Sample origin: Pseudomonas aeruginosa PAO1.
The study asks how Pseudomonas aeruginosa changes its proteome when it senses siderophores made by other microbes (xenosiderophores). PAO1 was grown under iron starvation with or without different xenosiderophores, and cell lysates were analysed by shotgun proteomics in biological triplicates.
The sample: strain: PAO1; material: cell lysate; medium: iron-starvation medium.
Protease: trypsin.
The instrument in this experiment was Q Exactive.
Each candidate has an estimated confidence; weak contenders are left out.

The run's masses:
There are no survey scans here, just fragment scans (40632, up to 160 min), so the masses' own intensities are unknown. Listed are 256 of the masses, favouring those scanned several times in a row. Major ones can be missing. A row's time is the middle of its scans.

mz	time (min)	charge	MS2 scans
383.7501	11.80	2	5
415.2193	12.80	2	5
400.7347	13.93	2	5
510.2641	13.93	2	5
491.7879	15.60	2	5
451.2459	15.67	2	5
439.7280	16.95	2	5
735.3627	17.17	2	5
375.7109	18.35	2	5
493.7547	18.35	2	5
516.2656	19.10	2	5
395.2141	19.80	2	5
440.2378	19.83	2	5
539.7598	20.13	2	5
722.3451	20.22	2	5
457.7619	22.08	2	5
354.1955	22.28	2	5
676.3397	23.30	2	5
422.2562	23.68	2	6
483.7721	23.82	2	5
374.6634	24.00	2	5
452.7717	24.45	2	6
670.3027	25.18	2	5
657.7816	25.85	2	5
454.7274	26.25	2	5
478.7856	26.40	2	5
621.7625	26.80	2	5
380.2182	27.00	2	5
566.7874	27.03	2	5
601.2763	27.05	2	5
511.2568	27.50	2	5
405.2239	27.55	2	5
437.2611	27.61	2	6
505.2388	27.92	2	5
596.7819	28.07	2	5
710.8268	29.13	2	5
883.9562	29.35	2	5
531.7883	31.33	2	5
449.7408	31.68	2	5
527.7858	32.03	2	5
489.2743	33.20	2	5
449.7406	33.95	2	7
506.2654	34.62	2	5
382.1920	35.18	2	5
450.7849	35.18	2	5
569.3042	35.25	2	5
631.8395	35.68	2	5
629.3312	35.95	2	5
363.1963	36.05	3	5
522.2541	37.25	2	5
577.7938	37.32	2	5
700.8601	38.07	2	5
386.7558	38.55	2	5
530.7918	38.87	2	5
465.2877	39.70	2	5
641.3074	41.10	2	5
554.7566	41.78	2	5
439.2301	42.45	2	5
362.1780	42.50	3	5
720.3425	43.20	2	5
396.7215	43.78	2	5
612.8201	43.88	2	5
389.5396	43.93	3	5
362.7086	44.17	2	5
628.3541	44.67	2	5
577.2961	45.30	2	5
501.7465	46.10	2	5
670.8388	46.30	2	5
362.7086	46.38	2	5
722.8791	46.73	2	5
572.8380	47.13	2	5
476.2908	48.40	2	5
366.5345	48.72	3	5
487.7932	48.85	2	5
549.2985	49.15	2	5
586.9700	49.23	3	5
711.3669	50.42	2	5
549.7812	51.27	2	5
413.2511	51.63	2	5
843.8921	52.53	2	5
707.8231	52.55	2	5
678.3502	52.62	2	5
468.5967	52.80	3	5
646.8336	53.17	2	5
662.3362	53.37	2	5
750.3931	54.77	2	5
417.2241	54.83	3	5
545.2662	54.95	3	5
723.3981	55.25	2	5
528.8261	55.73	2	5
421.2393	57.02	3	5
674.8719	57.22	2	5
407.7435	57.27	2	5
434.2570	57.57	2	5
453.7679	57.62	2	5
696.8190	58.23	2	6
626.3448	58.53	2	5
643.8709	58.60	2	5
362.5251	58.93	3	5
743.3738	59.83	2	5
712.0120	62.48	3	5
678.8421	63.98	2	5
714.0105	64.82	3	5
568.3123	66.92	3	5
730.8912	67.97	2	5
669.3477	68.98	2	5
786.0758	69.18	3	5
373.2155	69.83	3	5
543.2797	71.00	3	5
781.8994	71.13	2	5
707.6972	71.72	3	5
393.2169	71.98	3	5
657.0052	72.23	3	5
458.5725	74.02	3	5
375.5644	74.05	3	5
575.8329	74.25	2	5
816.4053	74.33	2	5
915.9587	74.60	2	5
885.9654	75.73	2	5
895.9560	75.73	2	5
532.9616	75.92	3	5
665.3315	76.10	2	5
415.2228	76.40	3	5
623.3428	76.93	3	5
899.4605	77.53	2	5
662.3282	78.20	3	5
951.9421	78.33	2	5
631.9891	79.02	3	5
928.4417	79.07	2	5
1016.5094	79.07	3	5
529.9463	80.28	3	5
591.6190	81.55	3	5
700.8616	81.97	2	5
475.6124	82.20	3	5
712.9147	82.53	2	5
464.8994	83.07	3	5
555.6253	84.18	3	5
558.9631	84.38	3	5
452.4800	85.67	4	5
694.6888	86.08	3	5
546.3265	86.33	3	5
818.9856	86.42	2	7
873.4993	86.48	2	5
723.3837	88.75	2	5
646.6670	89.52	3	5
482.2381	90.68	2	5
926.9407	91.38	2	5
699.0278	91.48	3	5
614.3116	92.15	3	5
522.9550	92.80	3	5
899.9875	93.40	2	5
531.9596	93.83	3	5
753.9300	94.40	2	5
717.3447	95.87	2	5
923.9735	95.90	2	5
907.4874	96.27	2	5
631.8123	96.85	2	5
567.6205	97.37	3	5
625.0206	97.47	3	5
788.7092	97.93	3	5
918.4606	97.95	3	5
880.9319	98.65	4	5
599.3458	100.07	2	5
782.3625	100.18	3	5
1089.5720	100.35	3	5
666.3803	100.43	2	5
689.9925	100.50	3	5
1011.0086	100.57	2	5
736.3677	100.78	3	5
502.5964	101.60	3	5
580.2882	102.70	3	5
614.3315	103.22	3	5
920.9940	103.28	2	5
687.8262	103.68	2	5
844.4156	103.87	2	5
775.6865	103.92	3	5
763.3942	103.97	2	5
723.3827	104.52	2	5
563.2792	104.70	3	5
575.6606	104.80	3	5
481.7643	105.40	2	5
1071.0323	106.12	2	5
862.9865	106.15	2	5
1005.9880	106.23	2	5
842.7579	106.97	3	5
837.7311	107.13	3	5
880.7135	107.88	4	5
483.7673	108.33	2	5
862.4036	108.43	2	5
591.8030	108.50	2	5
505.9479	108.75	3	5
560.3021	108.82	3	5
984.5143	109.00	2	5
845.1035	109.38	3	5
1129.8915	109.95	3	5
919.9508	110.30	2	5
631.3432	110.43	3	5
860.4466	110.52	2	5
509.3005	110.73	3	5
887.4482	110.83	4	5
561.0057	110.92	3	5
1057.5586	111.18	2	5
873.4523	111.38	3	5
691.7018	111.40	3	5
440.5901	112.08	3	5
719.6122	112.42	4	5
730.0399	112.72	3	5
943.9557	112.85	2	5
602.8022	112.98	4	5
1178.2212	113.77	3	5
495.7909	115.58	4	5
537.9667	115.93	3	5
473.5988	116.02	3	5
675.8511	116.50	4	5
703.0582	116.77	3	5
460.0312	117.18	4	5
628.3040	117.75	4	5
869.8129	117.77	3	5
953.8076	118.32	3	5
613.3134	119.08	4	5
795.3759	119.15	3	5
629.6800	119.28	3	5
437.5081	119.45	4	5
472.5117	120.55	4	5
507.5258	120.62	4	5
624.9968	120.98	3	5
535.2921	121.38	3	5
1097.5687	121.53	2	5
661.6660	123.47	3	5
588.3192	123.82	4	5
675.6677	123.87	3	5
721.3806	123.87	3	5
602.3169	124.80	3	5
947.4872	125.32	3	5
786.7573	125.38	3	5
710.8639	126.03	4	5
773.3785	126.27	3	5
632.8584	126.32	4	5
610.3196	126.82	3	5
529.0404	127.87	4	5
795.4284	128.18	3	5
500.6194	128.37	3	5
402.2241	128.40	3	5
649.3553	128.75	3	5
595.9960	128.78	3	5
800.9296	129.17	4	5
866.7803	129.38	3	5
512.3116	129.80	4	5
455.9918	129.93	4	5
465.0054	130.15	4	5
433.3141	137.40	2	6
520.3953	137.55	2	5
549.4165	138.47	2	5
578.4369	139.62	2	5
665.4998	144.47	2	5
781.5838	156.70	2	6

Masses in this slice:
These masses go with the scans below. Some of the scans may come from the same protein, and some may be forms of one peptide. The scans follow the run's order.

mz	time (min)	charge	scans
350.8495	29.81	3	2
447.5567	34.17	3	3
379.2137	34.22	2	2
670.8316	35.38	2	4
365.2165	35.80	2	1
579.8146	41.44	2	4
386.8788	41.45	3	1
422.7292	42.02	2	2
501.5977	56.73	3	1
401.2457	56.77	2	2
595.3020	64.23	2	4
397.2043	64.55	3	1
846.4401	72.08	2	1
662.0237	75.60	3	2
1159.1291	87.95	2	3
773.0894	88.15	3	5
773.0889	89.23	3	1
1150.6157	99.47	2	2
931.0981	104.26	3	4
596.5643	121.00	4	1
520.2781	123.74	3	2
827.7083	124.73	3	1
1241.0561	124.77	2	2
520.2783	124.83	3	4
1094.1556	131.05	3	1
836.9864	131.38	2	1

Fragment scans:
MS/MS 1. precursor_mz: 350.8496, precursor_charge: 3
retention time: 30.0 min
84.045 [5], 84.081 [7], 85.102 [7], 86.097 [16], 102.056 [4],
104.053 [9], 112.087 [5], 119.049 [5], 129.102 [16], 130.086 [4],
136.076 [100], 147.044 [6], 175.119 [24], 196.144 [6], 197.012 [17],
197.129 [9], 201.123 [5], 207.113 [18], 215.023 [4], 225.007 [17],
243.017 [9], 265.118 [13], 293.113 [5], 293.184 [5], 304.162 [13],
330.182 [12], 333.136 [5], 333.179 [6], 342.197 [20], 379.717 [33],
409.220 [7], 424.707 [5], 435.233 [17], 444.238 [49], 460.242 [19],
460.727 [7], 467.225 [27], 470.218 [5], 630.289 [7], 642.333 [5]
Fragment assignments:
175.119 y1 +R
304.162 y2 +E
330.182 y5^2+ +AQR
379.717 y6^2+ +V
444.238 y7^2+ +E
293.113 b2 +YE
642.333 y5-17
435.233 y7-18^2+
265.118 a2
84.045 imm E-18
102.056 imm E
112.087 imm R-17
136.076 imm Y
Match: YEVAQRER
Confidence: high
Protein: Bifunctional protein PutA (putA, Q9I5F6)

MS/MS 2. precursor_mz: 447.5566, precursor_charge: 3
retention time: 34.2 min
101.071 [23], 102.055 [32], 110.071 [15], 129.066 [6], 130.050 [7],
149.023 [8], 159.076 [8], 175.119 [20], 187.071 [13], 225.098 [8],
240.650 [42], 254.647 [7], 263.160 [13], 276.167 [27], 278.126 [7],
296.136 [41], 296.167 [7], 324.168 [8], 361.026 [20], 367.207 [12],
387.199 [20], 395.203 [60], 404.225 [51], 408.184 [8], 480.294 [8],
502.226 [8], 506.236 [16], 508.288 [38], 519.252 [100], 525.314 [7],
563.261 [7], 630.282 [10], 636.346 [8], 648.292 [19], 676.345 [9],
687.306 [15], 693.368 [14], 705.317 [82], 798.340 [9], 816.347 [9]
Fragment assignments:
175.119 y1 +R
276.167 y2 +T
404.225 y3 +Q
519.252 y4 +D
648.292 y5 +E
705.317 y6 +G
159.076 b2 +AS
296.136 b3 +H
395.203 b4 +V
508.288 b5 +L
254.647 b5^2+
636.346 b6 +Q
693.368 b7 +G
387.199 y3-17
502.226 y4-17
630.282 y5-18
687.306 y6-18
816.347 y7-17
408.184 y7-18^2+
278.126 b3-18
676.345 b7-17
367.207 a4
480.294 a5
187.071 GE internal
225.098 SH internal
324.168 SHV internal
101.071 imm Q
102.055 imm E
110.071 imm H
Match: ASHVLQGEDQTR
Confidence: high
Protein: Bifunctional protein PutA (putA, Q9I5F6)

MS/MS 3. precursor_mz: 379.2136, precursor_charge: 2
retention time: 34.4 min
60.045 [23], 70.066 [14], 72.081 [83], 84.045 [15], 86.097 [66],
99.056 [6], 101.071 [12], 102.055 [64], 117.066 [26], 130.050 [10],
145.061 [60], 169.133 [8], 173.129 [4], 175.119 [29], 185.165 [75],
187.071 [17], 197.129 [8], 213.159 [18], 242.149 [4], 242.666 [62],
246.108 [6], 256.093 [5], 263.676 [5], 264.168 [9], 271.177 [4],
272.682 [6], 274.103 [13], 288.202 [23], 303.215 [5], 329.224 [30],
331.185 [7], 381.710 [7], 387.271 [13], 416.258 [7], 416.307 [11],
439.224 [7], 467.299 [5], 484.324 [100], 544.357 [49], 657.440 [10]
Fragment assignments:
175.119 y1 +R
288.202 y2 +I
387.271 y3 +V
484.324 y4 +P
242.666 y4^2+
145.061 b2 +SG
274.103 b3 +E
271.177 y2-17
467.299 y4-17
256.093 b3-18
60.045 a1
117.066 a2
246.108 a3
169.133 PV-28 internal
185.165 VI-28 internal
187.071 GE internal
197.129 PV internal
213.159 VI internal
70.066 imm P
72.081 imm V
84.045 imm E-18
86.097 imm L/I
102.055 imm E
Match: SGEPVIR
Confidence: high
Protein: Bifunctional protein PutA (putA, Q9I5F6)

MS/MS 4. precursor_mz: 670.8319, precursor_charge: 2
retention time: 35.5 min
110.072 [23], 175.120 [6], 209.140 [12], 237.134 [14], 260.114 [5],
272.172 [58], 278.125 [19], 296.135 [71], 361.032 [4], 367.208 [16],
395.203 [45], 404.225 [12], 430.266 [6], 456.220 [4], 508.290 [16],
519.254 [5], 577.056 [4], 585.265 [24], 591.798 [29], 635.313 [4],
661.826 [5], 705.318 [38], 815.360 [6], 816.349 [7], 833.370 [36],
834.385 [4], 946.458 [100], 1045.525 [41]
The same neutral mass as scan 2, in a different charge state. Shared peaks include that scan's b3, b4, b5, y1, y3, y4 and y6.
Fragment assignments:
175.120 y1 +R
404.225 y3 +QT
519.254 y4 +D
705.318 y6 +GE
833.370 y7 +Q
946.458 y8 +L
1045.525 y9 +V
591.798 y10^2+ +H
635.313 y11^2+ +S
296.135 b3 +ASH
395.203 b4 +V
508.290 b5 +L
815.360 y7-18
816.349 y7-17
278.125 b3-18
367.208 a4
661.826 p-18^2+
209.140 HV-28 internal
237.134 HV internal
110.072 imm H
Match: ASHVLQGEDQTR
Confidence: high
Protein: Bifunctional protein PutA (putA, Q9I5F6)

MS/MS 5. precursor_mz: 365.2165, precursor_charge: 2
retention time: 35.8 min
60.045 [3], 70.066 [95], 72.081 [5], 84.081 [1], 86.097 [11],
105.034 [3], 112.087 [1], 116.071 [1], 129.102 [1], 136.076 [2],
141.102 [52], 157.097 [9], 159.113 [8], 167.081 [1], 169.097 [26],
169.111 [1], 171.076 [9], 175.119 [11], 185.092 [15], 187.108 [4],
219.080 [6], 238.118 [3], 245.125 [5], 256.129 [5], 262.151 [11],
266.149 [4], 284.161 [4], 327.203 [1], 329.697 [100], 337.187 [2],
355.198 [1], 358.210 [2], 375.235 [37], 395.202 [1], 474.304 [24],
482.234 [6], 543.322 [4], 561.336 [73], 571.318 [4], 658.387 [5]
Fragment assignments:
175.119 y1 +R
262.151 y2 +S
375.235 y3 +I
474.304 y4 +V
561.336 y5 +S
658.387 y6 +P
329.697 y6^2+
169.097 b2 +AP
256.129 b3 +S
355.198 b4 +V
245.125 y2-17
358.210 y3-17
543.322 y5-18
238.118 b3-18
337.187 b4-18
141.102 a2
327.203 a4
157.097 PS-28 internal
159.113 SV-28 internal
167.081 PS-18 internal
185.092 PS internal
187.108 SV internal
266.149 PSV-18 internal
284.161 PSV internal
60.045 imm S
70.066 imm P
72.081 imm V
86.097 imm L/I
112.087 imm R-17
Match: APSVISR
Confidence: high
Protein: Bifunctional protein PutA (putA, Q9I5F6)

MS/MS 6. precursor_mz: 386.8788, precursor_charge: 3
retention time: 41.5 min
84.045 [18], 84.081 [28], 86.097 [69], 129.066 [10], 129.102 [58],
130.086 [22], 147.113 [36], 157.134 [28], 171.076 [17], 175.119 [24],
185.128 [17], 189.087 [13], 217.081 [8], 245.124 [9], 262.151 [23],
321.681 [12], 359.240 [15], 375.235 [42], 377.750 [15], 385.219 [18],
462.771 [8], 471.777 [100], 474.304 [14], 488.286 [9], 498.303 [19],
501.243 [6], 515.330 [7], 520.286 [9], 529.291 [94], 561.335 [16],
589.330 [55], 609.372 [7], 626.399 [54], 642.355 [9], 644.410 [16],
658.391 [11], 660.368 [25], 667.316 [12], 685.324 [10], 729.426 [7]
Relative to scan 5, this peptide measures about 429.20 Da heavier. Recurring here: scan 5's y1, y2, y3, y4, y5 and y6. Shifted by that mass: scan 5's b3 to 685.324 (b7 here).
Fragment assignments:
175.119 y1 +R
262.151 y2 +S
375.235 y3 +I
474.304 y4 +V
561.335 y5 +S
658.391 y6 +P
729.426 y7 +A
471.777 y9^2+ +GR
529.291 y10^2+ +D
217.081 b2 +TD
501.243 b5 +GRA
685.324 b7 +PS
245.124 y2-17
462.771 y9-18^2+
520.286 y10-18^2+
667.316 b7-18
189.087 a2
86.097 imm L/I
Match: TDGRAPSVISR
Confidence: high
Protein: Bifunctional protein PutA (putA, Q9I5F6)

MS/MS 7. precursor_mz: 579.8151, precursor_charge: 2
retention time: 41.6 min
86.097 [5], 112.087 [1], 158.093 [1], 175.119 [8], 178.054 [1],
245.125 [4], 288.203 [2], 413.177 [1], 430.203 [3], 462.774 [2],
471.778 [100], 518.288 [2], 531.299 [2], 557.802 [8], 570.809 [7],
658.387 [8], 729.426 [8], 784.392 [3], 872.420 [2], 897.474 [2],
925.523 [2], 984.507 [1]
The same neutral mass as scan 6, at another charge and at about the same time. The peaks in common include scan 6's y1, y6, y7 and y9^2+.
Fragment assignments:
175.119 y1 +R
658.387 y6
729.426 y7 +A
471.778 y9^2+ +GR
430.203 b4
784.392 b8
897.474 b9 +I
984.507 b10 +S
158.093 y1-17
245.125 y2-17
925.523 y9-17
462.774 y9-18^2+
413.177 b4-17
570.809 p-18^2+
86.097 imm L/I
112.087 imm R-17
Match: TDGRAPSVISR
Confidence: high
Protein: Bifunctional protein PutA (putA, Q9I5F6)

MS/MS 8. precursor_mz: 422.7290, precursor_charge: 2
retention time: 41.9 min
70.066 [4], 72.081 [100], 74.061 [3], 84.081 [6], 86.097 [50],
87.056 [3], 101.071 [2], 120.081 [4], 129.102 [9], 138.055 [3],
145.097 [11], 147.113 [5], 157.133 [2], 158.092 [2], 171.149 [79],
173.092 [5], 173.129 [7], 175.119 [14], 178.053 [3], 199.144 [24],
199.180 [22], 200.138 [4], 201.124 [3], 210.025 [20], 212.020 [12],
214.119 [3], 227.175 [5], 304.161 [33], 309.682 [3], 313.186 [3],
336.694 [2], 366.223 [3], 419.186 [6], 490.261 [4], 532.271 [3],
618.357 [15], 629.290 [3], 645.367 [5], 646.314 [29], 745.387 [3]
Fragment assignments:
175.119 y1 +R
304.161 y2 +E
419.186 y3 +D
532.271 y4 +I
646.314 y5 +N
745.387 y6 +V
199.144 b2 +VV
313.186 b3 +N
158.092 y1-17
629.290 y5-17
171.149 a2
214.119 VN internal
72.081 imm V
86.097 imm L/I
87.056 imm N
Match: VVNIDER
Confidence: high
Protein: Bifunctional protein PutA (putA, Q9I5F6)

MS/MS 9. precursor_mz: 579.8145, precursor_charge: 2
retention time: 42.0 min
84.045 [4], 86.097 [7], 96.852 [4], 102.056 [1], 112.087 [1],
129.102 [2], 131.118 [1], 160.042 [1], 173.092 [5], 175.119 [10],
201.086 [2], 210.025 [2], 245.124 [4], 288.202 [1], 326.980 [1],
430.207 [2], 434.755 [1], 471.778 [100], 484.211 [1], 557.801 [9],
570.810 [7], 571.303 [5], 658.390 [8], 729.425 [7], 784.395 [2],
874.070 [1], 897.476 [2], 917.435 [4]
The same neutral mass as scan 6, at another charge. Recurring here: that scan's y1, y6, y7 and y9^2+.
Fragment assignments:
175.119 y1 +R
658.390 y6
729.425 y7 +A
471.778 y9^2+ +GR
430.207 b4
784.395 b8
897.476 b9 +I
245.124 y2-17
434.755 y8-17^2+
484.211 b5-17
570.810 p-18^2+
571.303 p-17^2+
86.097 imm L/I
112.087 imm R-17
Match: TDGRAPSVISR
Confidence: high
Protein: Bifunctional protein PutA (putA, Q9I5F6)

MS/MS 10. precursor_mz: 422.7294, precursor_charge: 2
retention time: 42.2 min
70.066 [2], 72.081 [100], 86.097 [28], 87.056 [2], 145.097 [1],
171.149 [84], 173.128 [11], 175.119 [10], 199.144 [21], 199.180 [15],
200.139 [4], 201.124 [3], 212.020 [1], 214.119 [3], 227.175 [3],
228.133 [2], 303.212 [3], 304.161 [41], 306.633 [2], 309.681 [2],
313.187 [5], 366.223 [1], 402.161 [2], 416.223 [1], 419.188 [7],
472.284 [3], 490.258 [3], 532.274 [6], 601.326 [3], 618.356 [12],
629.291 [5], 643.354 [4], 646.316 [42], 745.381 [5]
Same precursor as scan 8 and at about the same time. The peaks in common include scan 8's b2, b3, y1, y2, y3, y4, y5 and y6.
Fragment assignments:
175.119 y1 +R
304.161 y2 +E
419.188 y3 +D
532.274 y4 +I
646.316 y5 +N
745.381 y6 +V
199.144 b2 +VV
313.187 b3 +N
402.161 y3-17
629.291 y5-17
171.149 a2
200.139 NI-28 internal
214.119 VN internal
228.133 NI internal
72.081 imm V
86.097 imm L/I
87.056 imm N
Match: VVNIDER
Confidence: high
Protein: Bifunctional protein PutA (putA, Q9I5F6)

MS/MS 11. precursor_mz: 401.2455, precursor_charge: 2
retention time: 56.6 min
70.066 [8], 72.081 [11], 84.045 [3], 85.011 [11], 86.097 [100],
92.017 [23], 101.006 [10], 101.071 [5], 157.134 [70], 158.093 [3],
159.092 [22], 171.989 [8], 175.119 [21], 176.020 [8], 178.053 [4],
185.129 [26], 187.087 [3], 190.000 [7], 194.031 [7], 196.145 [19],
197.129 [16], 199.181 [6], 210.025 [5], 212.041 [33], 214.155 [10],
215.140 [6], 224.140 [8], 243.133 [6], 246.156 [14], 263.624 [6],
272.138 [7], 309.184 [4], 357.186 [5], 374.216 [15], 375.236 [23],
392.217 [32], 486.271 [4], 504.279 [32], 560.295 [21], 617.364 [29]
Fragment assignments:
175.119 y1 +R
375.236 y3 +TV
504.279 y4 +E
617.364 y5 +I
309.184 y5^2+
185.129 b2 +AL
158.093 y1-17
486.271 y4-18
157.134 a2
215.140 IE-28 internal
243.133 IE internal
72.081 imm V
84.045 imm E-18
86.097 imm L/I
Match: ALIETVR
Confidence: fairly high
Protein: Bifunctional protein PutA (putA, Q9I5F6)

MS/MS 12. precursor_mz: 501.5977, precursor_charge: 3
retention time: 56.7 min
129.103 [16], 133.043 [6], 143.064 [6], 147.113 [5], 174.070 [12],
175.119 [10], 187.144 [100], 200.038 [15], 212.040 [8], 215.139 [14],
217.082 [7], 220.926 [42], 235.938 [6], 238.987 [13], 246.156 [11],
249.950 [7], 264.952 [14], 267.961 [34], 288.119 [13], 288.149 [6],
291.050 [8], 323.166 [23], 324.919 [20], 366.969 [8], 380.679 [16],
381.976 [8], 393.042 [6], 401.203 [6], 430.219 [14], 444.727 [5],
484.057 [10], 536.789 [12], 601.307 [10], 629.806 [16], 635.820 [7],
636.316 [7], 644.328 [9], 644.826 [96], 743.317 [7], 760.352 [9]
Fragment assignments:
175.119 y1 +R
323.166 y5^2+
760.352 y6 +N(+0.98)
380.679 y6^2+
444.727 y7^2+ +K
536.789 y9^2+ +AL
601.307 y10^2+ +E
644.826 y11^2+ +S
430.219 y11^3+
215.139 b2 +TI
635.820 y11-18^2+
636.316 y11-17^2+
187.144 a2
217.082 SE internal
288.119 SEA internal
401.203 ISEA internal
133.043 imm C(cam)
Match: TISEALKN(+0.98)GRPC(+57.02)R
Confidence: high
Protein: Bifunctional protein PutA (putA, Q9I5F6)

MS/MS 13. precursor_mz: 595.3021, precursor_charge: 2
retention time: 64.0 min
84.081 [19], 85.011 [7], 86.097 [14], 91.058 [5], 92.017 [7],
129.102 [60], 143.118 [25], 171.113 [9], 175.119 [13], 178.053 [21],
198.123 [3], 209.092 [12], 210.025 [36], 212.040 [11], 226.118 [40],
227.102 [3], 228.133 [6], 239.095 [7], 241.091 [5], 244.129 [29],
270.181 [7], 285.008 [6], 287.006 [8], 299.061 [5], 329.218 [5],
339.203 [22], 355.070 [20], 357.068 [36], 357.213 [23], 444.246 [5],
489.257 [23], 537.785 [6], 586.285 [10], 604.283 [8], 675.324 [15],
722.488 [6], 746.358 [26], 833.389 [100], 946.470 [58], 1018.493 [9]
Fragment assignments:
175.119 y1 +R
489.257 y3 +WQ
604.283 y4 +D
675.324 y5 +A
746.358 y6 +A
833.389 y7 +S
946.470 y8 +L
537.785 y9^2+ +K
244.129 b2 +DK
357.213 b3 +L
444.246 b4 +S
226.118 b2-18
227.102 b2-17
339.203 b3-18
329.218 a3
84.081 imm K-17
86.097 imm L/I
Match: DKLSAADWQR
Confidence: high
Protein: Bifunctional protein PutA (putA, Q9I5F6)

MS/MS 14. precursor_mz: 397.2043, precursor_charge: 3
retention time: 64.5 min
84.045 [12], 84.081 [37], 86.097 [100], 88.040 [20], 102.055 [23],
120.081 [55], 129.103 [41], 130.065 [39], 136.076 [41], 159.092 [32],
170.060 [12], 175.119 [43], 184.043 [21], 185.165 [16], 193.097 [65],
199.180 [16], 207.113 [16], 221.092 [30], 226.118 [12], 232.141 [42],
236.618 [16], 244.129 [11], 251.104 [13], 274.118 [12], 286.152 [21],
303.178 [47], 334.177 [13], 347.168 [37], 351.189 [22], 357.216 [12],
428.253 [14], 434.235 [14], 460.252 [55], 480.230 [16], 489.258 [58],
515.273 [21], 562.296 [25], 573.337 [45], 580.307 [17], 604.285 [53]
Same neutral mass as scan 13, at another charge. Recurring here: scan 13's b2, b3, y1, y3 and y4.
Fragment assignments:
175.119 y1 +R
303.178 y2 +Q
489.258 y3 +W
604.285 y4 +D
244.129 b2 +DK
357.216 b3 +L
286.152 y2-17
236.618 y3-17^2+
226.118 b2-18
88.040 a1
84.045 imm Q-17
84.081 imm K-17
86.097 imm L/I
159.092 imm W
Match: DKLSAADWQR
Confidence: high
Protein: Bifunctional protein PutA (putA, Q9I5F6)

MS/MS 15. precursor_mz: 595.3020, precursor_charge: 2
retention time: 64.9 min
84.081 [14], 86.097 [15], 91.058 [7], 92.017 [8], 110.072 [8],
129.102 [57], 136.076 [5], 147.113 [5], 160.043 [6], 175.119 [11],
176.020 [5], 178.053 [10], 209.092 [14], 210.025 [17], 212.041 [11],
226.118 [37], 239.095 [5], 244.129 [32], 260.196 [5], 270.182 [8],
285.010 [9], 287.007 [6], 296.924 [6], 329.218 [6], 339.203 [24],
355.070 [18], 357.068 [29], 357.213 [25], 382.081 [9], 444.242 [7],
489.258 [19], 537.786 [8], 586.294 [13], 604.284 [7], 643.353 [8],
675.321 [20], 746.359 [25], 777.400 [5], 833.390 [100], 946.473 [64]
Same precursor as scan 13. Shared peaks include that scan's y1, y3, y4, y5, y6, y7, y8 and y9^2+.
Fragment assignments:
175.119 y1 +R
489.258 y3 +WQ
604.284 y4 +D
675.321 y5 +A
746.359 y6 +A
833.390 y7 +S
946.473 y8 +L
537.786 y9^2+ +K
244.129 b2 +DK
357.213 b3 +L
444.242 b4 +S
226.118 b2-18
339.203 b3-18
329.218 a3
586.294 p-18^2+
84.081 imm K-17
86.097 imm L/I
Match: DKLSAADWQR
Confidence: high
Protein: Bifunctional protein PutA (putA, Q9I5F6)

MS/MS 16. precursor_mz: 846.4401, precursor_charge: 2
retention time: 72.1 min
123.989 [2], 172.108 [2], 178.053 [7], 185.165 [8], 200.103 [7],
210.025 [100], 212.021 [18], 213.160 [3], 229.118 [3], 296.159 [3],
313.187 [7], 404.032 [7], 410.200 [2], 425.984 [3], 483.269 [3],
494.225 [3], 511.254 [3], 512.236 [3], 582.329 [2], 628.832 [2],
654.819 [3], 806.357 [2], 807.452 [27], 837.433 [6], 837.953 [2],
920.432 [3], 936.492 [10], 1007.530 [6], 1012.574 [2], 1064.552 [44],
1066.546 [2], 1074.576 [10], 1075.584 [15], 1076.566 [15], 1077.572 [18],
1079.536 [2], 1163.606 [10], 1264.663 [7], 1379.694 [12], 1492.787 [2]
Fragment assignments:
483.269 y5
582.329 y6 +V
807.452 y8 +PQ
936.492 y9 +E
1007.530 y10 +A
1064.552 y11 +G
1163.606 y12 +V
1264.663 y13 +T
1379.694 y14 +D
1492.787 y15 +I
200.103 b2 +QA
313.187 b3 +I
296.159 b3-17
410.200 b4-18
511.254 b5-18
512.236 b5-17
172.108 a2
837.433 p-18^2+
229.118 ID internal
Match: QAIDTVGAEPQVGPGPR
Confidence: high
Protein: Bifunctional protein PutA (putA, Q9I5F6)

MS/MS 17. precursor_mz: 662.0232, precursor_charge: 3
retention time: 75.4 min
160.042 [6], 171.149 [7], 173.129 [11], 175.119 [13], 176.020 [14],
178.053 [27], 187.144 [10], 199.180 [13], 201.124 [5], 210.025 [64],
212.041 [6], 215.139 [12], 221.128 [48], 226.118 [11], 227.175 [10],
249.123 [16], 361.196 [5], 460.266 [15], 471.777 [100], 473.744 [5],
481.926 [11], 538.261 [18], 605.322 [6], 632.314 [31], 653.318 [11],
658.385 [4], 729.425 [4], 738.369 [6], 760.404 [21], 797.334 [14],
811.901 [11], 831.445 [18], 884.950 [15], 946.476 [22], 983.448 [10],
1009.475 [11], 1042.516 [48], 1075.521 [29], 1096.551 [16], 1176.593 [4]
Relative to scan 7, the neutral mass is about 825.43 Da heavier. Shared peaks include that scan's y1, y6, y7 and y9^2+.
Fragment assignments:
175.119 y1 +R
658.385 y6
729.425 y7 +A
471.777 y9^2+ +GR
1042.516 b9
884.950 y16-17^2+
653.318 b6-17
171.149 a2
Match: VVNIDERTDGRAPSVISR
Confidence: low
Protein: Bifunctional protein PutA (putA, Q9I5F6), if the peptide is right

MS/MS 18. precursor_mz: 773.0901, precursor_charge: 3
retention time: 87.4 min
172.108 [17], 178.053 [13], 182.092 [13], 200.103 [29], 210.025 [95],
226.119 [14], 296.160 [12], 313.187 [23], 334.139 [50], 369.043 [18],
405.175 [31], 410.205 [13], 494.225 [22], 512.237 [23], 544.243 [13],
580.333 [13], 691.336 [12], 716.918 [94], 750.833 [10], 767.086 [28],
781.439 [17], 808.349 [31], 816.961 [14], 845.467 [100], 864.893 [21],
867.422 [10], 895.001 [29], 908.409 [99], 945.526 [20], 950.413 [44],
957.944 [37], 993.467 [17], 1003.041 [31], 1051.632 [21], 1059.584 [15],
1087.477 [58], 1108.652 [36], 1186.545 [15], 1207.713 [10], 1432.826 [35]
Relative to scan 16, the neutral mass is about 625.38 Da heavier. Shared peaks include scan 16's b2 and b3. Shifted by that mass: scan 16's y5 to 1108.652 (y11 here), y6 to 1207.713 (y12 here), y8 to 1432.826 (y14 here).
Fragment assignments:
1051.632 y10
1108.652 y11 +G
1207.713 y12 +V
1432.826 y14 +PQ
716.918 y14^2+
781.439 y15^2+ +E
816.961 y16^2+ +A
845.467 y17^2+ +G
895.001 y18^2+ +V
945.526 y19^2+ +T
1003.041 y20^2+ +D
1059.584 y21^2+ +I
200.103 b2 +QA
313.187 b3 +I
182.092 b2-18
296.160 b3-17
410.205 b4-18
512.237 b5-17
867.422 b9-18
172.108 a2
767.086 p-18^3+
226.119 PQ internal
Match: QAIDTVGAEPQVGPGPRPSISIK
Confidence: high
Protein: Bifunctional protein PutA (putA, Q9I5F6)

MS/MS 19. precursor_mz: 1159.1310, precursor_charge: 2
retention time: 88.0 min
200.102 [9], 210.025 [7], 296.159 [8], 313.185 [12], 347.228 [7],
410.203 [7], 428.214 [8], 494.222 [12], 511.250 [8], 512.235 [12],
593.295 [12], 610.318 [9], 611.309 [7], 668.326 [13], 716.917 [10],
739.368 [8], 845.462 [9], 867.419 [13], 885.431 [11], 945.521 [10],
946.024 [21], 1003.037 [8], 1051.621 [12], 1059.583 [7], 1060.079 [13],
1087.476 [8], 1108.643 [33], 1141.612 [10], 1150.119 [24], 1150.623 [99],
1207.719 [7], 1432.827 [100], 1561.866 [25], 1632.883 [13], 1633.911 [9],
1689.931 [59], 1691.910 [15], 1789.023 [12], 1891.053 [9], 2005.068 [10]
Same neutral mass as scan 18, at another charge. The peaks in common include that scan's y11, y12, y14, y14^2+, y17^2+, y19^2+, y20^2+ and y21^2+.
Fragment assignments:
347.228 y3 +SIK
1051.621 y10
1108.643 y11 +G
1207.719 y12 +V
1432.827 y14 +PQ
716.917 y14^2+
1561.866 y15 +E
1632.883 y16 +A
1689.931 y17 +G
845.462 y17^2+
945.521 y19^2+ +TV
2005.068 y20 +D
1003.037 y20^2+
1059.583 y21^2+ +I
200.102 b2 +QA
313.185 b3 +I
428.214 b4 +D
885.431 b9
296.159 b3-17
410.203 b4-18
511.250 b5-18
512.235 b5-17
610.318 b6-18
611.309 b6-17
668.326 b7-17
739.368 b8-17
867.419 b9-18
1150.119 p-18^2+
1150.623 p-17^2+
946.024 y19^2+ 13C
1060.079 y21^2+ 13C
Match: QAIDTVGAEPQVGPGPRPSISIK
Confidence: high
Protein: Bifunctional protein PutA (putA, Q9I5F6)

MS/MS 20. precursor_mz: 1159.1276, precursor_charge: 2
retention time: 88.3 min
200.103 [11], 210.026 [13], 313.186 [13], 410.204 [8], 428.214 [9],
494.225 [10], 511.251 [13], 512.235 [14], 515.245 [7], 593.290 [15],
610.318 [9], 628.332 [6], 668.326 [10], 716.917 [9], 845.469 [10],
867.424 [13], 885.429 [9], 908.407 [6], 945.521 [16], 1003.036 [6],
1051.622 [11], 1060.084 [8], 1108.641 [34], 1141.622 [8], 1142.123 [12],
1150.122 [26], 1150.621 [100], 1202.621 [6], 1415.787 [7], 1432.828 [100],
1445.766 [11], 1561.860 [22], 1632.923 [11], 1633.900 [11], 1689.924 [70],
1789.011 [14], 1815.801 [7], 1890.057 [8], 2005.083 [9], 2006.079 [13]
The same precursor as scan 19 and at about the same time. The peaks in common include that scan's y14, y14^2+, y15, y17, y17^2+, y19^2+, y20 and y20^2+.
Fragment assignments:
1051.622 y10
1108.641 y11 +G
1432.828 y14 +PQV
716.917 y14^2+
1561.860 y15 +E
1632.923 y16 +A
1689.924 y17 +G
845.469 y17^2+
1789.011 y18 +V
1890.057 y19 +T
945.521 y19^2+
2005.083 y20 +D
1003.036 y20^2+
200.103 b2 +QA
313.186 b3 +I
428.214 b4 +D
628.332 b6 +TV
885.429 b9 +GAE
1415.787 y14-17
410.204 b4-18
511.251 b5-18
512.235 b5-17
610.318 b6-18
668.326 b7-17
867.424 b9-18
1150.122 p-18^2+
1150.621 p-17^2+
2006.079 y20 13C
Match: QAIDTVGAEPQVGPGPRPSISIK
Confidence: fairly high
Protein: Bifunctional protein PutA (putA, Q9I5F6)

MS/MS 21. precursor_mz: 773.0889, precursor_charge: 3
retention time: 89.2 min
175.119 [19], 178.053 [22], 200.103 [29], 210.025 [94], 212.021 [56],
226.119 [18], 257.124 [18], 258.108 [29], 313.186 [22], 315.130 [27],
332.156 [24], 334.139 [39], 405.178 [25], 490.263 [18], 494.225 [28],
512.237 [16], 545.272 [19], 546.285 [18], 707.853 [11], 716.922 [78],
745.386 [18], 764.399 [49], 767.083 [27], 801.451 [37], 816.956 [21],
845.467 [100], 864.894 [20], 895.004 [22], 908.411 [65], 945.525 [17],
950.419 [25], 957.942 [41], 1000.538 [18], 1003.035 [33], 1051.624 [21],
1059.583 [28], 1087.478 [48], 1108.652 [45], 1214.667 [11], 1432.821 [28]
Same neutral mass as scan 19, at another charge. Shared peaks include that scan's y10, y11, y14, y14^2+, y17^2+, y19^2+, y20^2+ and y21^2+.
Fragment assignments:
1051.624 y10
1108.652 y11 +G
1432.821 y14 +PQV
716.922 y14^2+
816.956 y16^2+ +AE
845.467 y17^2+ +G
895.004 y18^2+ +V
945.525 y19^2+ +T
1003.035 y20^2+ +D
1059.583 y21^2+ +I
200.103 b2 +QA
313.186 b3 +I
512.237 b5-17
767.083 p-18^3+
258.108 GAE internal
Match: QAIDTVGAEPQVGPGPRPSISIK
Confidence: fairly high
Protein: Bifunctional protein PutA (putA, Q9I5F6)
Apparently also in the isolation window: VFKDPTIAQTLGQQ, charge 2, m/z 773.42; its peaks: y3 332.156, b4 490.263, y5 546.285, y7 745.386, b7 801.451

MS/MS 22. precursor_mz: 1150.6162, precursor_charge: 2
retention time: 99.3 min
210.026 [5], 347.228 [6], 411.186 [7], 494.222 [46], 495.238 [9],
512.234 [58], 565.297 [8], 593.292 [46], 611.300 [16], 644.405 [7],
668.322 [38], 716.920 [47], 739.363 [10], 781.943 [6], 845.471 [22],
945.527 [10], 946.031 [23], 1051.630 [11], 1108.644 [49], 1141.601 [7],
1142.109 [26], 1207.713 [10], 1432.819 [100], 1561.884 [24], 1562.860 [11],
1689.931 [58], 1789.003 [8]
Against scan 20, this peptide measures about 17.02 Da lighter. Recurring here: that scan's y11, y14, y14^2+, y15, y17, y17^2+, y18 and y19^2+. Shifted by that mass: that scan's b4 to 411.186, b6 to 611.300.
Fragment assignments:
347.228 y3 +SIK
644.405 y6 +PSI
1051.630 y10
1108.644 y11 +G
1207.713 y12 +V
1432.819 y14 +PQ
716.920 y14^2+
1561.884 y15 +E
1689.931 y17 +GA
845.471 y17^2+
1789.003 y18 +V
945.527 y19^2+ +T
411.186 b4
512.234 b5 +T
611.300 b6 +V
668.322 b7 +G
739.363 b8 +A
494.222 b5-18
593.292 b6-18
1141.601 p-18^2+
1142.109 p-17^2+
946.031 y19^2+ 13C
Match: (-17.03)-QAIDTVGAEPQVGPGPRPSISIK
Confidence: high
Protein: Bifunctional protein PutA (putA, Q9I5F6)

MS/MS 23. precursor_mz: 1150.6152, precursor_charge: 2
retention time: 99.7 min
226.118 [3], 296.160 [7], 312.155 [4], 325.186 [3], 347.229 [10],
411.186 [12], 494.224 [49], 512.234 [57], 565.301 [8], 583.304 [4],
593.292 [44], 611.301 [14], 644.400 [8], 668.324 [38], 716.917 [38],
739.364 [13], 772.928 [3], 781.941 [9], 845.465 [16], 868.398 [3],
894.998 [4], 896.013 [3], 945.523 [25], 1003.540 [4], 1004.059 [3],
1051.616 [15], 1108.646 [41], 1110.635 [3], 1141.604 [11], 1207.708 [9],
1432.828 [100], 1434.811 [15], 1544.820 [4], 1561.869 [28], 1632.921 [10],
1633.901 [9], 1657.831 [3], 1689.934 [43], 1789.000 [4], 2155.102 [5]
The same precursor as scan 22 and at about the same time. The peaks in common include that scan's y12, y14, y14^2+, y15, y17, y17^2+, y18 and y19^2+.
Fragment assignments:
347.229 y3 +SIK
644.400 y6 +PSI
1051.616 y10
1108.646 y11 +G
1207.708 y12 +V
1432.828 y14 +PQ
716.917 y14^2+
1561.869 y15 +E
1632.921 y16 +A
1689.934 y17 +G
845.465 y17^2+
1789.000 y18 +V
894.998 y18^2+
945.523 y19^2+ +T
296.160 b3 +(-17.03)-QAI
411.186 b4 +D
512.234 b5 +T
611.301 b6 +V
668.324 b7 +G
739.364 b8 +A
868.398 b9 +E
1544.820 y15-17
772.928 y15-17^2+
494.224 b5-18
593.292 b6-18
583.304 a6
1141.604 p-18^2+
226.118 PQ internal
325.186 PQV internal
Match: (-17.03)-QAIDTVGAEPQVGPGPRPSISIK
Confidence: high
Protein: Bifunctional protein PutA (putA, Q9I5F6)

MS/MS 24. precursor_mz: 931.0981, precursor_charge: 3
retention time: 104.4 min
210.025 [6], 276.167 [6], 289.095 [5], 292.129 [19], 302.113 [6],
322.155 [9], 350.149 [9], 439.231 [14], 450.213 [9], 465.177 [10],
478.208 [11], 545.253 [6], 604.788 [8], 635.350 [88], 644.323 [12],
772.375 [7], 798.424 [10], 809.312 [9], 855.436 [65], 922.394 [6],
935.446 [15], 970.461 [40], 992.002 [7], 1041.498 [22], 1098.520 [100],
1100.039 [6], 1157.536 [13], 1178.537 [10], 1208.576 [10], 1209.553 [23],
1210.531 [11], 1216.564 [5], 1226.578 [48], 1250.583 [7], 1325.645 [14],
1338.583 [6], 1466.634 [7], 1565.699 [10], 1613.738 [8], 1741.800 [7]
Fragment assignments:
276.167 y2 +TR
439.231 y3 +Y
635.350 y5 +PV
855.436 y7 +GY
970.461 y8 +D
1041.498 y9 +A
1098.520 y10 +G
1226.578 y11 +Q
1325.645 y12 +V
1613.738 y14 +C(+57.02)Q
1741.800 y15 +Q
935.446 y16^2+ +K
992.002 y17^2+ +I
1100.039 y19^2+ +SE
1157.536 y20^2+ +D
1250.583 y21^2+ +W
292.129 b3 +GAY
478.208 b4 +W
809.312 b7 +DSE
922.394 b8 +I
1178.537 b10 +KQ
1338.583 b11 +C(+57.02)
1466.634 b12 +Q
1565.699 b13 +V
1208.576 y11-18
1209.553 y11-17
604.788 y11-18^2+
450.213 a4
289.095 QC(+57.02) internal
302.113 WD internal
322.155 YW-28 internal
350.149 YW internal
465.177 YWD internal
545.253 KQC(+57.02)Q internal
Match: GAYWDSEIKQC(+57.02)QVQGADGYPVYTR
Confidence: high
Protein: Bifunctional protein PutA (putA, Q9I5F6)

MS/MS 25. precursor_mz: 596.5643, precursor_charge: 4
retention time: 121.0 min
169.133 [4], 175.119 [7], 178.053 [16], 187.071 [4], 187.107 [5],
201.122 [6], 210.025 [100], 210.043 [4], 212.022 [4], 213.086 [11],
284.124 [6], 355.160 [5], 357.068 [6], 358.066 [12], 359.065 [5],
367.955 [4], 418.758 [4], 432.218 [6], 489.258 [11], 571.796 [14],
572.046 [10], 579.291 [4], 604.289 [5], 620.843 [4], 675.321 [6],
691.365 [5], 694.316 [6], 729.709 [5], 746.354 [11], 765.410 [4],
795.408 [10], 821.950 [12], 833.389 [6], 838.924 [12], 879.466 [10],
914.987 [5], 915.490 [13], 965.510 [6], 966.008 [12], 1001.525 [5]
Relative to scan 14, this peptide measures about 1193.64 Da heavier. The peaks in common include scan 14's y1, y3 and y4.
Fragment assignments:
175.119 y1 +R
489.258 y3 +WQ
604.289 y4 +D
675.321 y5 +A
746.354 y6 +A
833.389 y7 +S
821.950 y14^2+
879.466 y15^2+ +D
914.987 y16^2+ +A
965.510 y17^2+ +T
691.365 y19^3+ +AA
729.709 y20^3+ +D
571.796 y21^4+ +P
169.133 a2
284.124 PDA internal
355.160 PDAA internal
572.046 y21^4+ 13C
966.008 y17^2+ 13C
Match: VPDAATADALIRDKLSAADWQR
Confidence: high
Protein: Bifunctional protein PutA (putA, Q9I5F6)

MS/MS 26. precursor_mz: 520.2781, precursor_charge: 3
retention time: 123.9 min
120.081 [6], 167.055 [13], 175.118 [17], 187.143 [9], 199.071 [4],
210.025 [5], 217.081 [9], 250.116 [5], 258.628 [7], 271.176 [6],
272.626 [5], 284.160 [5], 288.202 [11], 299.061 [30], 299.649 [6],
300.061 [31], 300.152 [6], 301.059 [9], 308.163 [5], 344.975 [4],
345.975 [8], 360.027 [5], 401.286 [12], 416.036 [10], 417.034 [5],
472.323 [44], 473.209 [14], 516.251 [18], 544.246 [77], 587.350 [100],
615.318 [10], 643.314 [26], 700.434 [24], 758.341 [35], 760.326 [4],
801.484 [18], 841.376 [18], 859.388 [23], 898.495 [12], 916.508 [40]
Fragment assignments:
175.118 y1 +R
288.202 y2 +L
401.286 y3 +L
472.323 y4 +A
587.350 y5 +D
700.434 y6 +L
801.484 y7 +T
916.508 y8 +D
473.209 b4
544.246 b5 +A
272.626 b5^2+
643.314 b6 +V
758.341 b7 +D
859.388 b8 +T
271.176 y2-17
898.495 y8-18
841.376 b8-18
516.251 a5
615.318 a6
199.071 DT-18 internal
217.081 DT internal
300.152 LDA internal
Match: SRDNAVDTLDALLR
Confidence: high
Protein: Bifunctional protein PutA (putA, Q9I5F6)

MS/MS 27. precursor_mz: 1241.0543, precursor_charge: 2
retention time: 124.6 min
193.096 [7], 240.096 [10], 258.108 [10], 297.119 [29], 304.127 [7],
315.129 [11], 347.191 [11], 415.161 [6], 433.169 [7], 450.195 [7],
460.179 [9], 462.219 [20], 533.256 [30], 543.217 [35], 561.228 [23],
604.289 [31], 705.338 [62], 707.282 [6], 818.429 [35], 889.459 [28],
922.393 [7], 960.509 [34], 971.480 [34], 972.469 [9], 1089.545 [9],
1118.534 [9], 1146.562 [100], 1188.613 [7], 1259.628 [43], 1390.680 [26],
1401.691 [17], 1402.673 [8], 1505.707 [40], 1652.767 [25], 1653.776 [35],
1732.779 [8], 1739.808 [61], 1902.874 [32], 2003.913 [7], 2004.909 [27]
Fragment assignments:
347.191 y3 +AEK
462.219 y4 +D
533.256 y5 +A
604.289 y6 +A
705.338 y7 +T
818.429 y8 +L
889.459 y9 +A
960.509 y10 +A
1089.545 y11 +E
1146.562 y12 +G
1259.628 y13 +L
1390.680 y14 +M
1505.707 y15 +D
1652.767 y16 +F
1739.808 y17 +S
1902.874 y18 +Y
2003.913 y19 +T
258.108 b2 +EQ
315.129 b3 +G
240.096 b2-18
297.119 b3-18
460.179 b4-18
561.228 b5-18
450.195 QGYT internal
1653.776 y16 13C
Match: EQGYTYSFDMLGEAALTAADAEK
Confidence: fairly high
Protein: Bifunctional protein PutA (putA, Q9I5F6)

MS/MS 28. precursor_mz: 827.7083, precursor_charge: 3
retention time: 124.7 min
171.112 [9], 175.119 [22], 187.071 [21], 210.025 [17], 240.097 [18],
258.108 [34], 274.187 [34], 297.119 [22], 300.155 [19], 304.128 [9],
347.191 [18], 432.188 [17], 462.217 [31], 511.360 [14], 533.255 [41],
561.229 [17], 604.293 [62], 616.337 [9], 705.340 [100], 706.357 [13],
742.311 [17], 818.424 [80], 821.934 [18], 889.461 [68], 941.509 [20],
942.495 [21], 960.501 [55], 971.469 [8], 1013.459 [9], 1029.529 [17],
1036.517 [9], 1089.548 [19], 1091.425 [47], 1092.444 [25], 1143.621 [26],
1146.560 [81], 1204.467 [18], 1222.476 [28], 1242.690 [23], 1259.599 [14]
The same neutral mass as scan 27, at another charge and at about the same time. Shared peaks include scan 27's y5, y6, y7, y8, y9, y10, y11 and y12.
Fragment assignments:
347.191 y3 +AEK
462.217 y4 +D
533.255 y5 +A
604.293 y6 +A
705.340 y7 +T
818.424 y8 +L
889.461 y9 +A
960.501 y10 +A
1089.548 y11 +E
1146.560 y12 +G
258.108 b2 +EQ
742.311 b6
1091.425 b9 +SFD
1222.476 b10 +M
942.495 y10-18
240.097 b2-18
297.119 b3-18
561.229 b5-18
1204.467 b10-18
171.112 LG internal
187.071 GE internal
300.155 LGE internal
Match: EQGYTYSFDMLGEAALTAADAEK
Confidence: high
Protein: Bifunctional protein PutA (putA, Q9I5F6)

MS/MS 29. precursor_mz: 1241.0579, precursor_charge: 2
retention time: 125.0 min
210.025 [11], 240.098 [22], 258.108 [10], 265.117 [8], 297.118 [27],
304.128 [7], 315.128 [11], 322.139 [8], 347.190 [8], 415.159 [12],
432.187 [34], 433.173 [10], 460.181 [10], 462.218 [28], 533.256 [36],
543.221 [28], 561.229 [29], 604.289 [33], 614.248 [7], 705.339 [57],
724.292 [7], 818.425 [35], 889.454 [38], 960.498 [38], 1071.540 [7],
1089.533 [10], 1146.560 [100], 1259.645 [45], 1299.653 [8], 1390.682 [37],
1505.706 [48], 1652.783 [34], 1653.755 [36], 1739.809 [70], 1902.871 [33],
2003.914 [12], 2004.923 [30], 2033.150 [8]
The same neutral mass as scan 28, at another charge and at about the same time. Shared peaks include that scan's y5, y6, y7, y8, y9, y10, y11 and y12.
Fragment assignments:
347.190 y3 +AEK
462.218 y4 +D
533.256 y5 +A
604.289 y6 +A
705.339 y7 +T
818.425 y8 +L
889.454 y9 +A
960.498 y10 +A
1089.533 y11 +E
1146.560 y12 +G
1259.645 y13 +L
1390.682 y14 +M
1505.706 y15 +D
1652.783 y16 +F
1739.809 y17 +S
1902.871 y18 +Y
2003.914 y19 +T
258.108 b2 +EQ
315.128 b3 +G
1071.540 y11-18
240.098 b2-18
297.118 b3-18
460.181 b4-18
561.229 b5-18
724.292 b6-18
265.117 YT internal
304.128 GYT-18 internal
322.139 GYT internal
Match: EQGYTYSFDMLGEAALTAADAEK
Confidence: high
Protein: Bifunctional protein PutA (putA, Q9I5F6)

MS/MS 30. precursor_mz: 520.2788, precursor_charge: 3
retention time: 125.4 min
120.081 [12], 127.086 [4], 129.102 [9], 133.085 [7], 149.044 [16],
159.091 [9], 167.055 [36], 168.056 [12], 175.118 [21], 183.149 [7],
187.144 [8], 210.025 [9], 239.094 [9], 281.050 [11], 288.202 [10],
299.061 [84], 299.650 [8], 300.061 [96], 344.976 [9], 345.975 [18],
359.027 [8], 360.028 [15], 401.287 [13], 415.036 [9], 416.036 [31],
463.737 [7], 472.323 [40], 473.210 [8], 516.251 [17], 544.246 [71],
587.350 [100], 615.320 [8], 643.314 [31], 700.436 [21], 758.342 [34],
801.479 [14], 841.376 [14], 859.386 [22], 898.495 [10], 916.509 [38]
The same precursor as scan 26. The peaks in common include scan 26's y1, y2, y3, y4, y5, y6, y7 and y8.
Fragment assignments:
175.118 y1 +R
288.202 y2 +L
401.287 y3 +L
472.323 y4 +A
587.350 y5 +D
700.436 y6 +L
801.479 y7 +T
916.509 y8 +D
473.210 b4
544.246 b5 +A
643.314 b6 +V
758.342 b7 +D
859.386 b8 +T
898.495 y8-18
841.376 b8-18
516.251 a5
615.320 a6
Match: SRDNAVDTLDALLR
Confidence: high
Protein: Bifunctional protein PutA (putA, Q9I5F6)

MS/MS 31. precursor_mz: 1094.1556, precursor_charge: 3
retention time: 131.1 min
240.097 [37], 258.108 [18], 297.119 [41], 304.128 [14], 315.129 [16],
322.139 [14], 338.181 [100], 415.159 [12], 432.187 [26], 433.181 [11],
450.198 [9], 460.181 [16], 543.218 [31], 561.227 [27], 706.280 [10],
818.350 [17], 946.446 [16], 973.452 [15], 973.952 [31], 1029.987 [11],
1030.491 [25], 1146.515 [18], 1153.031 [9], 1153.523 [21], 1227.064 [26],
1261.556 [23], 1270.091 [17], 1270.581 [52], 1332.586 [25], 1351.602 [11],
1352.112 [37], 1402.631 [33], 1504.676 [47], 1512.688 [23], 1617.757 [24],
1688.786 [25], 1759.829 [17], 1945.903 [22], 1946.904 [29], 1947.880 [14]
Compared with scan 28, the neutral mass is about 799.34 Da heavier. Recurring here: that scan's b2. Moved by the same mass: that scan's y3 to 1146.515 (y9 here), y4 to 1261.556 (y10 here), y5 to 1332.586 (y11 here), y7 to 1504.676 (y13 here), y8 to 1617.757 (y14 here).
Fragment assignments:
338.181 y2 +YR
818.350 y6
946.446 y7 +K
1146.515 y9 +AE
1261.556 y10 +D
1332.586 y11 +A
1504.676 y13 +TA
1617.757 y14 +L
1688.786 y15 +A
1759.829 y16 +A
1945.903 y18 +GE
973.452 y18^2+
1029.987 y19^2+ +L
1153.031 y21^2+ +DM
1270.091 y23^2+ +SF
1351.602 y24^2+ +Y
258.108 b2 +EQ
315.129 b3 +G
240.097 b2-18
297.119 b3-18
460.181 b4-18
561.227 b5-18
304.128 GYT-18 internal
322.139 GYT internal
450.198 QGYT internal
973.952 y18^2+ 13C
1030.491 y19^2+ 13C
1153.523 y21^2+ 13C
1946.904 y18 13C
Match: EQGYTYSFDMLGEAALTAADAEKYMADYR
Confidence: high
Protein: Bifunctional protein PutA (putA, Q9I5F6)

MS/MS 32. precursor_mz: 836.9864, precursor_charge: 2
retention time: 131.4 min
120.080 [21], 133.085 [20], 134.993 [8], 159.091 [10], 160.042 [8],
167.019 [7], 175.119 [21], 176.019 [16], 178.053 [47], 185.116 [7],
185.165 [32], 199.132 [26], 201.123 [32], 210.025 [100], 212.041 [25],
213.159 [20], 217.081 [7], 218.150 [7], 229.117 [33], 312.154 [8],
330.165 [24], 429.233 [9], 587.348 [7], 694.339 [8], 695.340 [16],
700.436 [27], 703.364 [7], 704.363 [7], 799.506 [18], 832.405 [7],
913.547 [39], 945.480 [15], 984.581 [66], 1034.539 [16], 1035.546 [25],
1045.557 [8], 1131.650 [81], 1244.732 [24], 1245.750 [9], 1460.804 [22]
Fragment assignments:
175.119 y1 +R
587.348 y5
700.436 y6 +L
799.506 y7 +V
913.547 y8 +N
984.581 y9 +A
1131.650 y10 +F
1244.732 y11 +L
1460.804 y13 +SE
213.159 b2 +VL
429.233 b4 +SE
185.165 a2
201.123 LS internal
217.081 SE internal
312.154 LSE-18 internal
330.165 LSE internal
120.080 imm F
Match: VLSELFANVLELAVR
Confidence: high
Protein: Bifunctional protein PutA (putA, Q9I5F6)

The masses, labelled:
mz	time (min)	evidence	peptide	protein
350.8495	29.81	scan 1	YEVAQRER	putA
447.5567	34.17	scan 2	ASHVLQGEDQTR	putA
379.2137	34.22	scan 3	SGEPVIR	putA
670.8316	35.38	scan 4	ASHVLQGEDQTR	putA
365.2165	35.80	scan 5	APSVISR	putA
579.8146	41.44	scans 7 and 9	TDGRAPSVISR	putA
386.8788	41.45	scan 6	TDGRAPSVISR	putA
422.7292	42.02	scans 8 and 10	VVNIDER	putA
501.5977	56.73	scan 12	TISEALKN(+0.98)GRPC(+57.02)R	putA
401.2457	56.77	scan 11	ALIETVR	putA
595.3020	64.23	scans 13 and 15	DKLSAADWQR	putA
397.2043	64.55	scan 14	DKLSAADWQR	putA
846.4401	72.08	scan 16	QAIDTVGAEPQVGPGPR	putA
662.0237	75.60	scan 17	VVNIDERTDGRAPSVISR (uncertain)	putA, if the peptide is right
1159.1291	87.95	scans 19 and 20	QAIDTVGAEPQVGPGPRPSISIK	putA
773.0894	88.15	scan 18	QAIDTVGAEPQVGPGPRPSISIK	putA
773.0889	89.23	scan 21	QAIDTVGAEPQVGPGPRPSISIK	putA
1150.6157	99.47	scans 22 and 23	(-17.03)-QAIDTVGAEPQVGPGPRPSISIK	putA
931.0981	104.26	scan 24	GAYWDSEIKQC(+57.02)QVQGADGYPVYTR	putA
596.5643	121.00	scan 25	VPDAATADALIRDKLSAADWQR	putA
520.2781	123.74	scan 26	SRDNAVDTLDALLR	putA
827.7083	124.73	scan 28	EQGYTYSFDMLGEAALTAADAEK	putA
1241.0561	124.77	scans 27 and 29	EQGYTYSFDMLGEAALTAADAEK	putA
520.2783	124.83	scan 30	SRDNAVDTLDALLR	putA
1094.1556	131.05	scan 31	EQGYTYSFDMLGEAALTAADAEKYMADYR	putA
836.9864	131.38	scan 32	VLSELFANVLELAVR	putA

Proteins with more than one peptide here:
- Scans 1, 2, 3, 4, 5, 6, 7, 8, 9, 10, 11, 12, 13, 14, 15, 16, 18, 19, 20, 21, 22, 23, 24, 25, 26, 27, 28, 29, 30, 31 and 32: 17 peptides of Bifunctional protein PutA (putA, Q9I5F6). These scans cover residues 4-15, 59-79, 101-122, 145-162, 167-173, 192-256, 264-286 and 362-385 of its 1060 residues. Scan 17 may belong here too.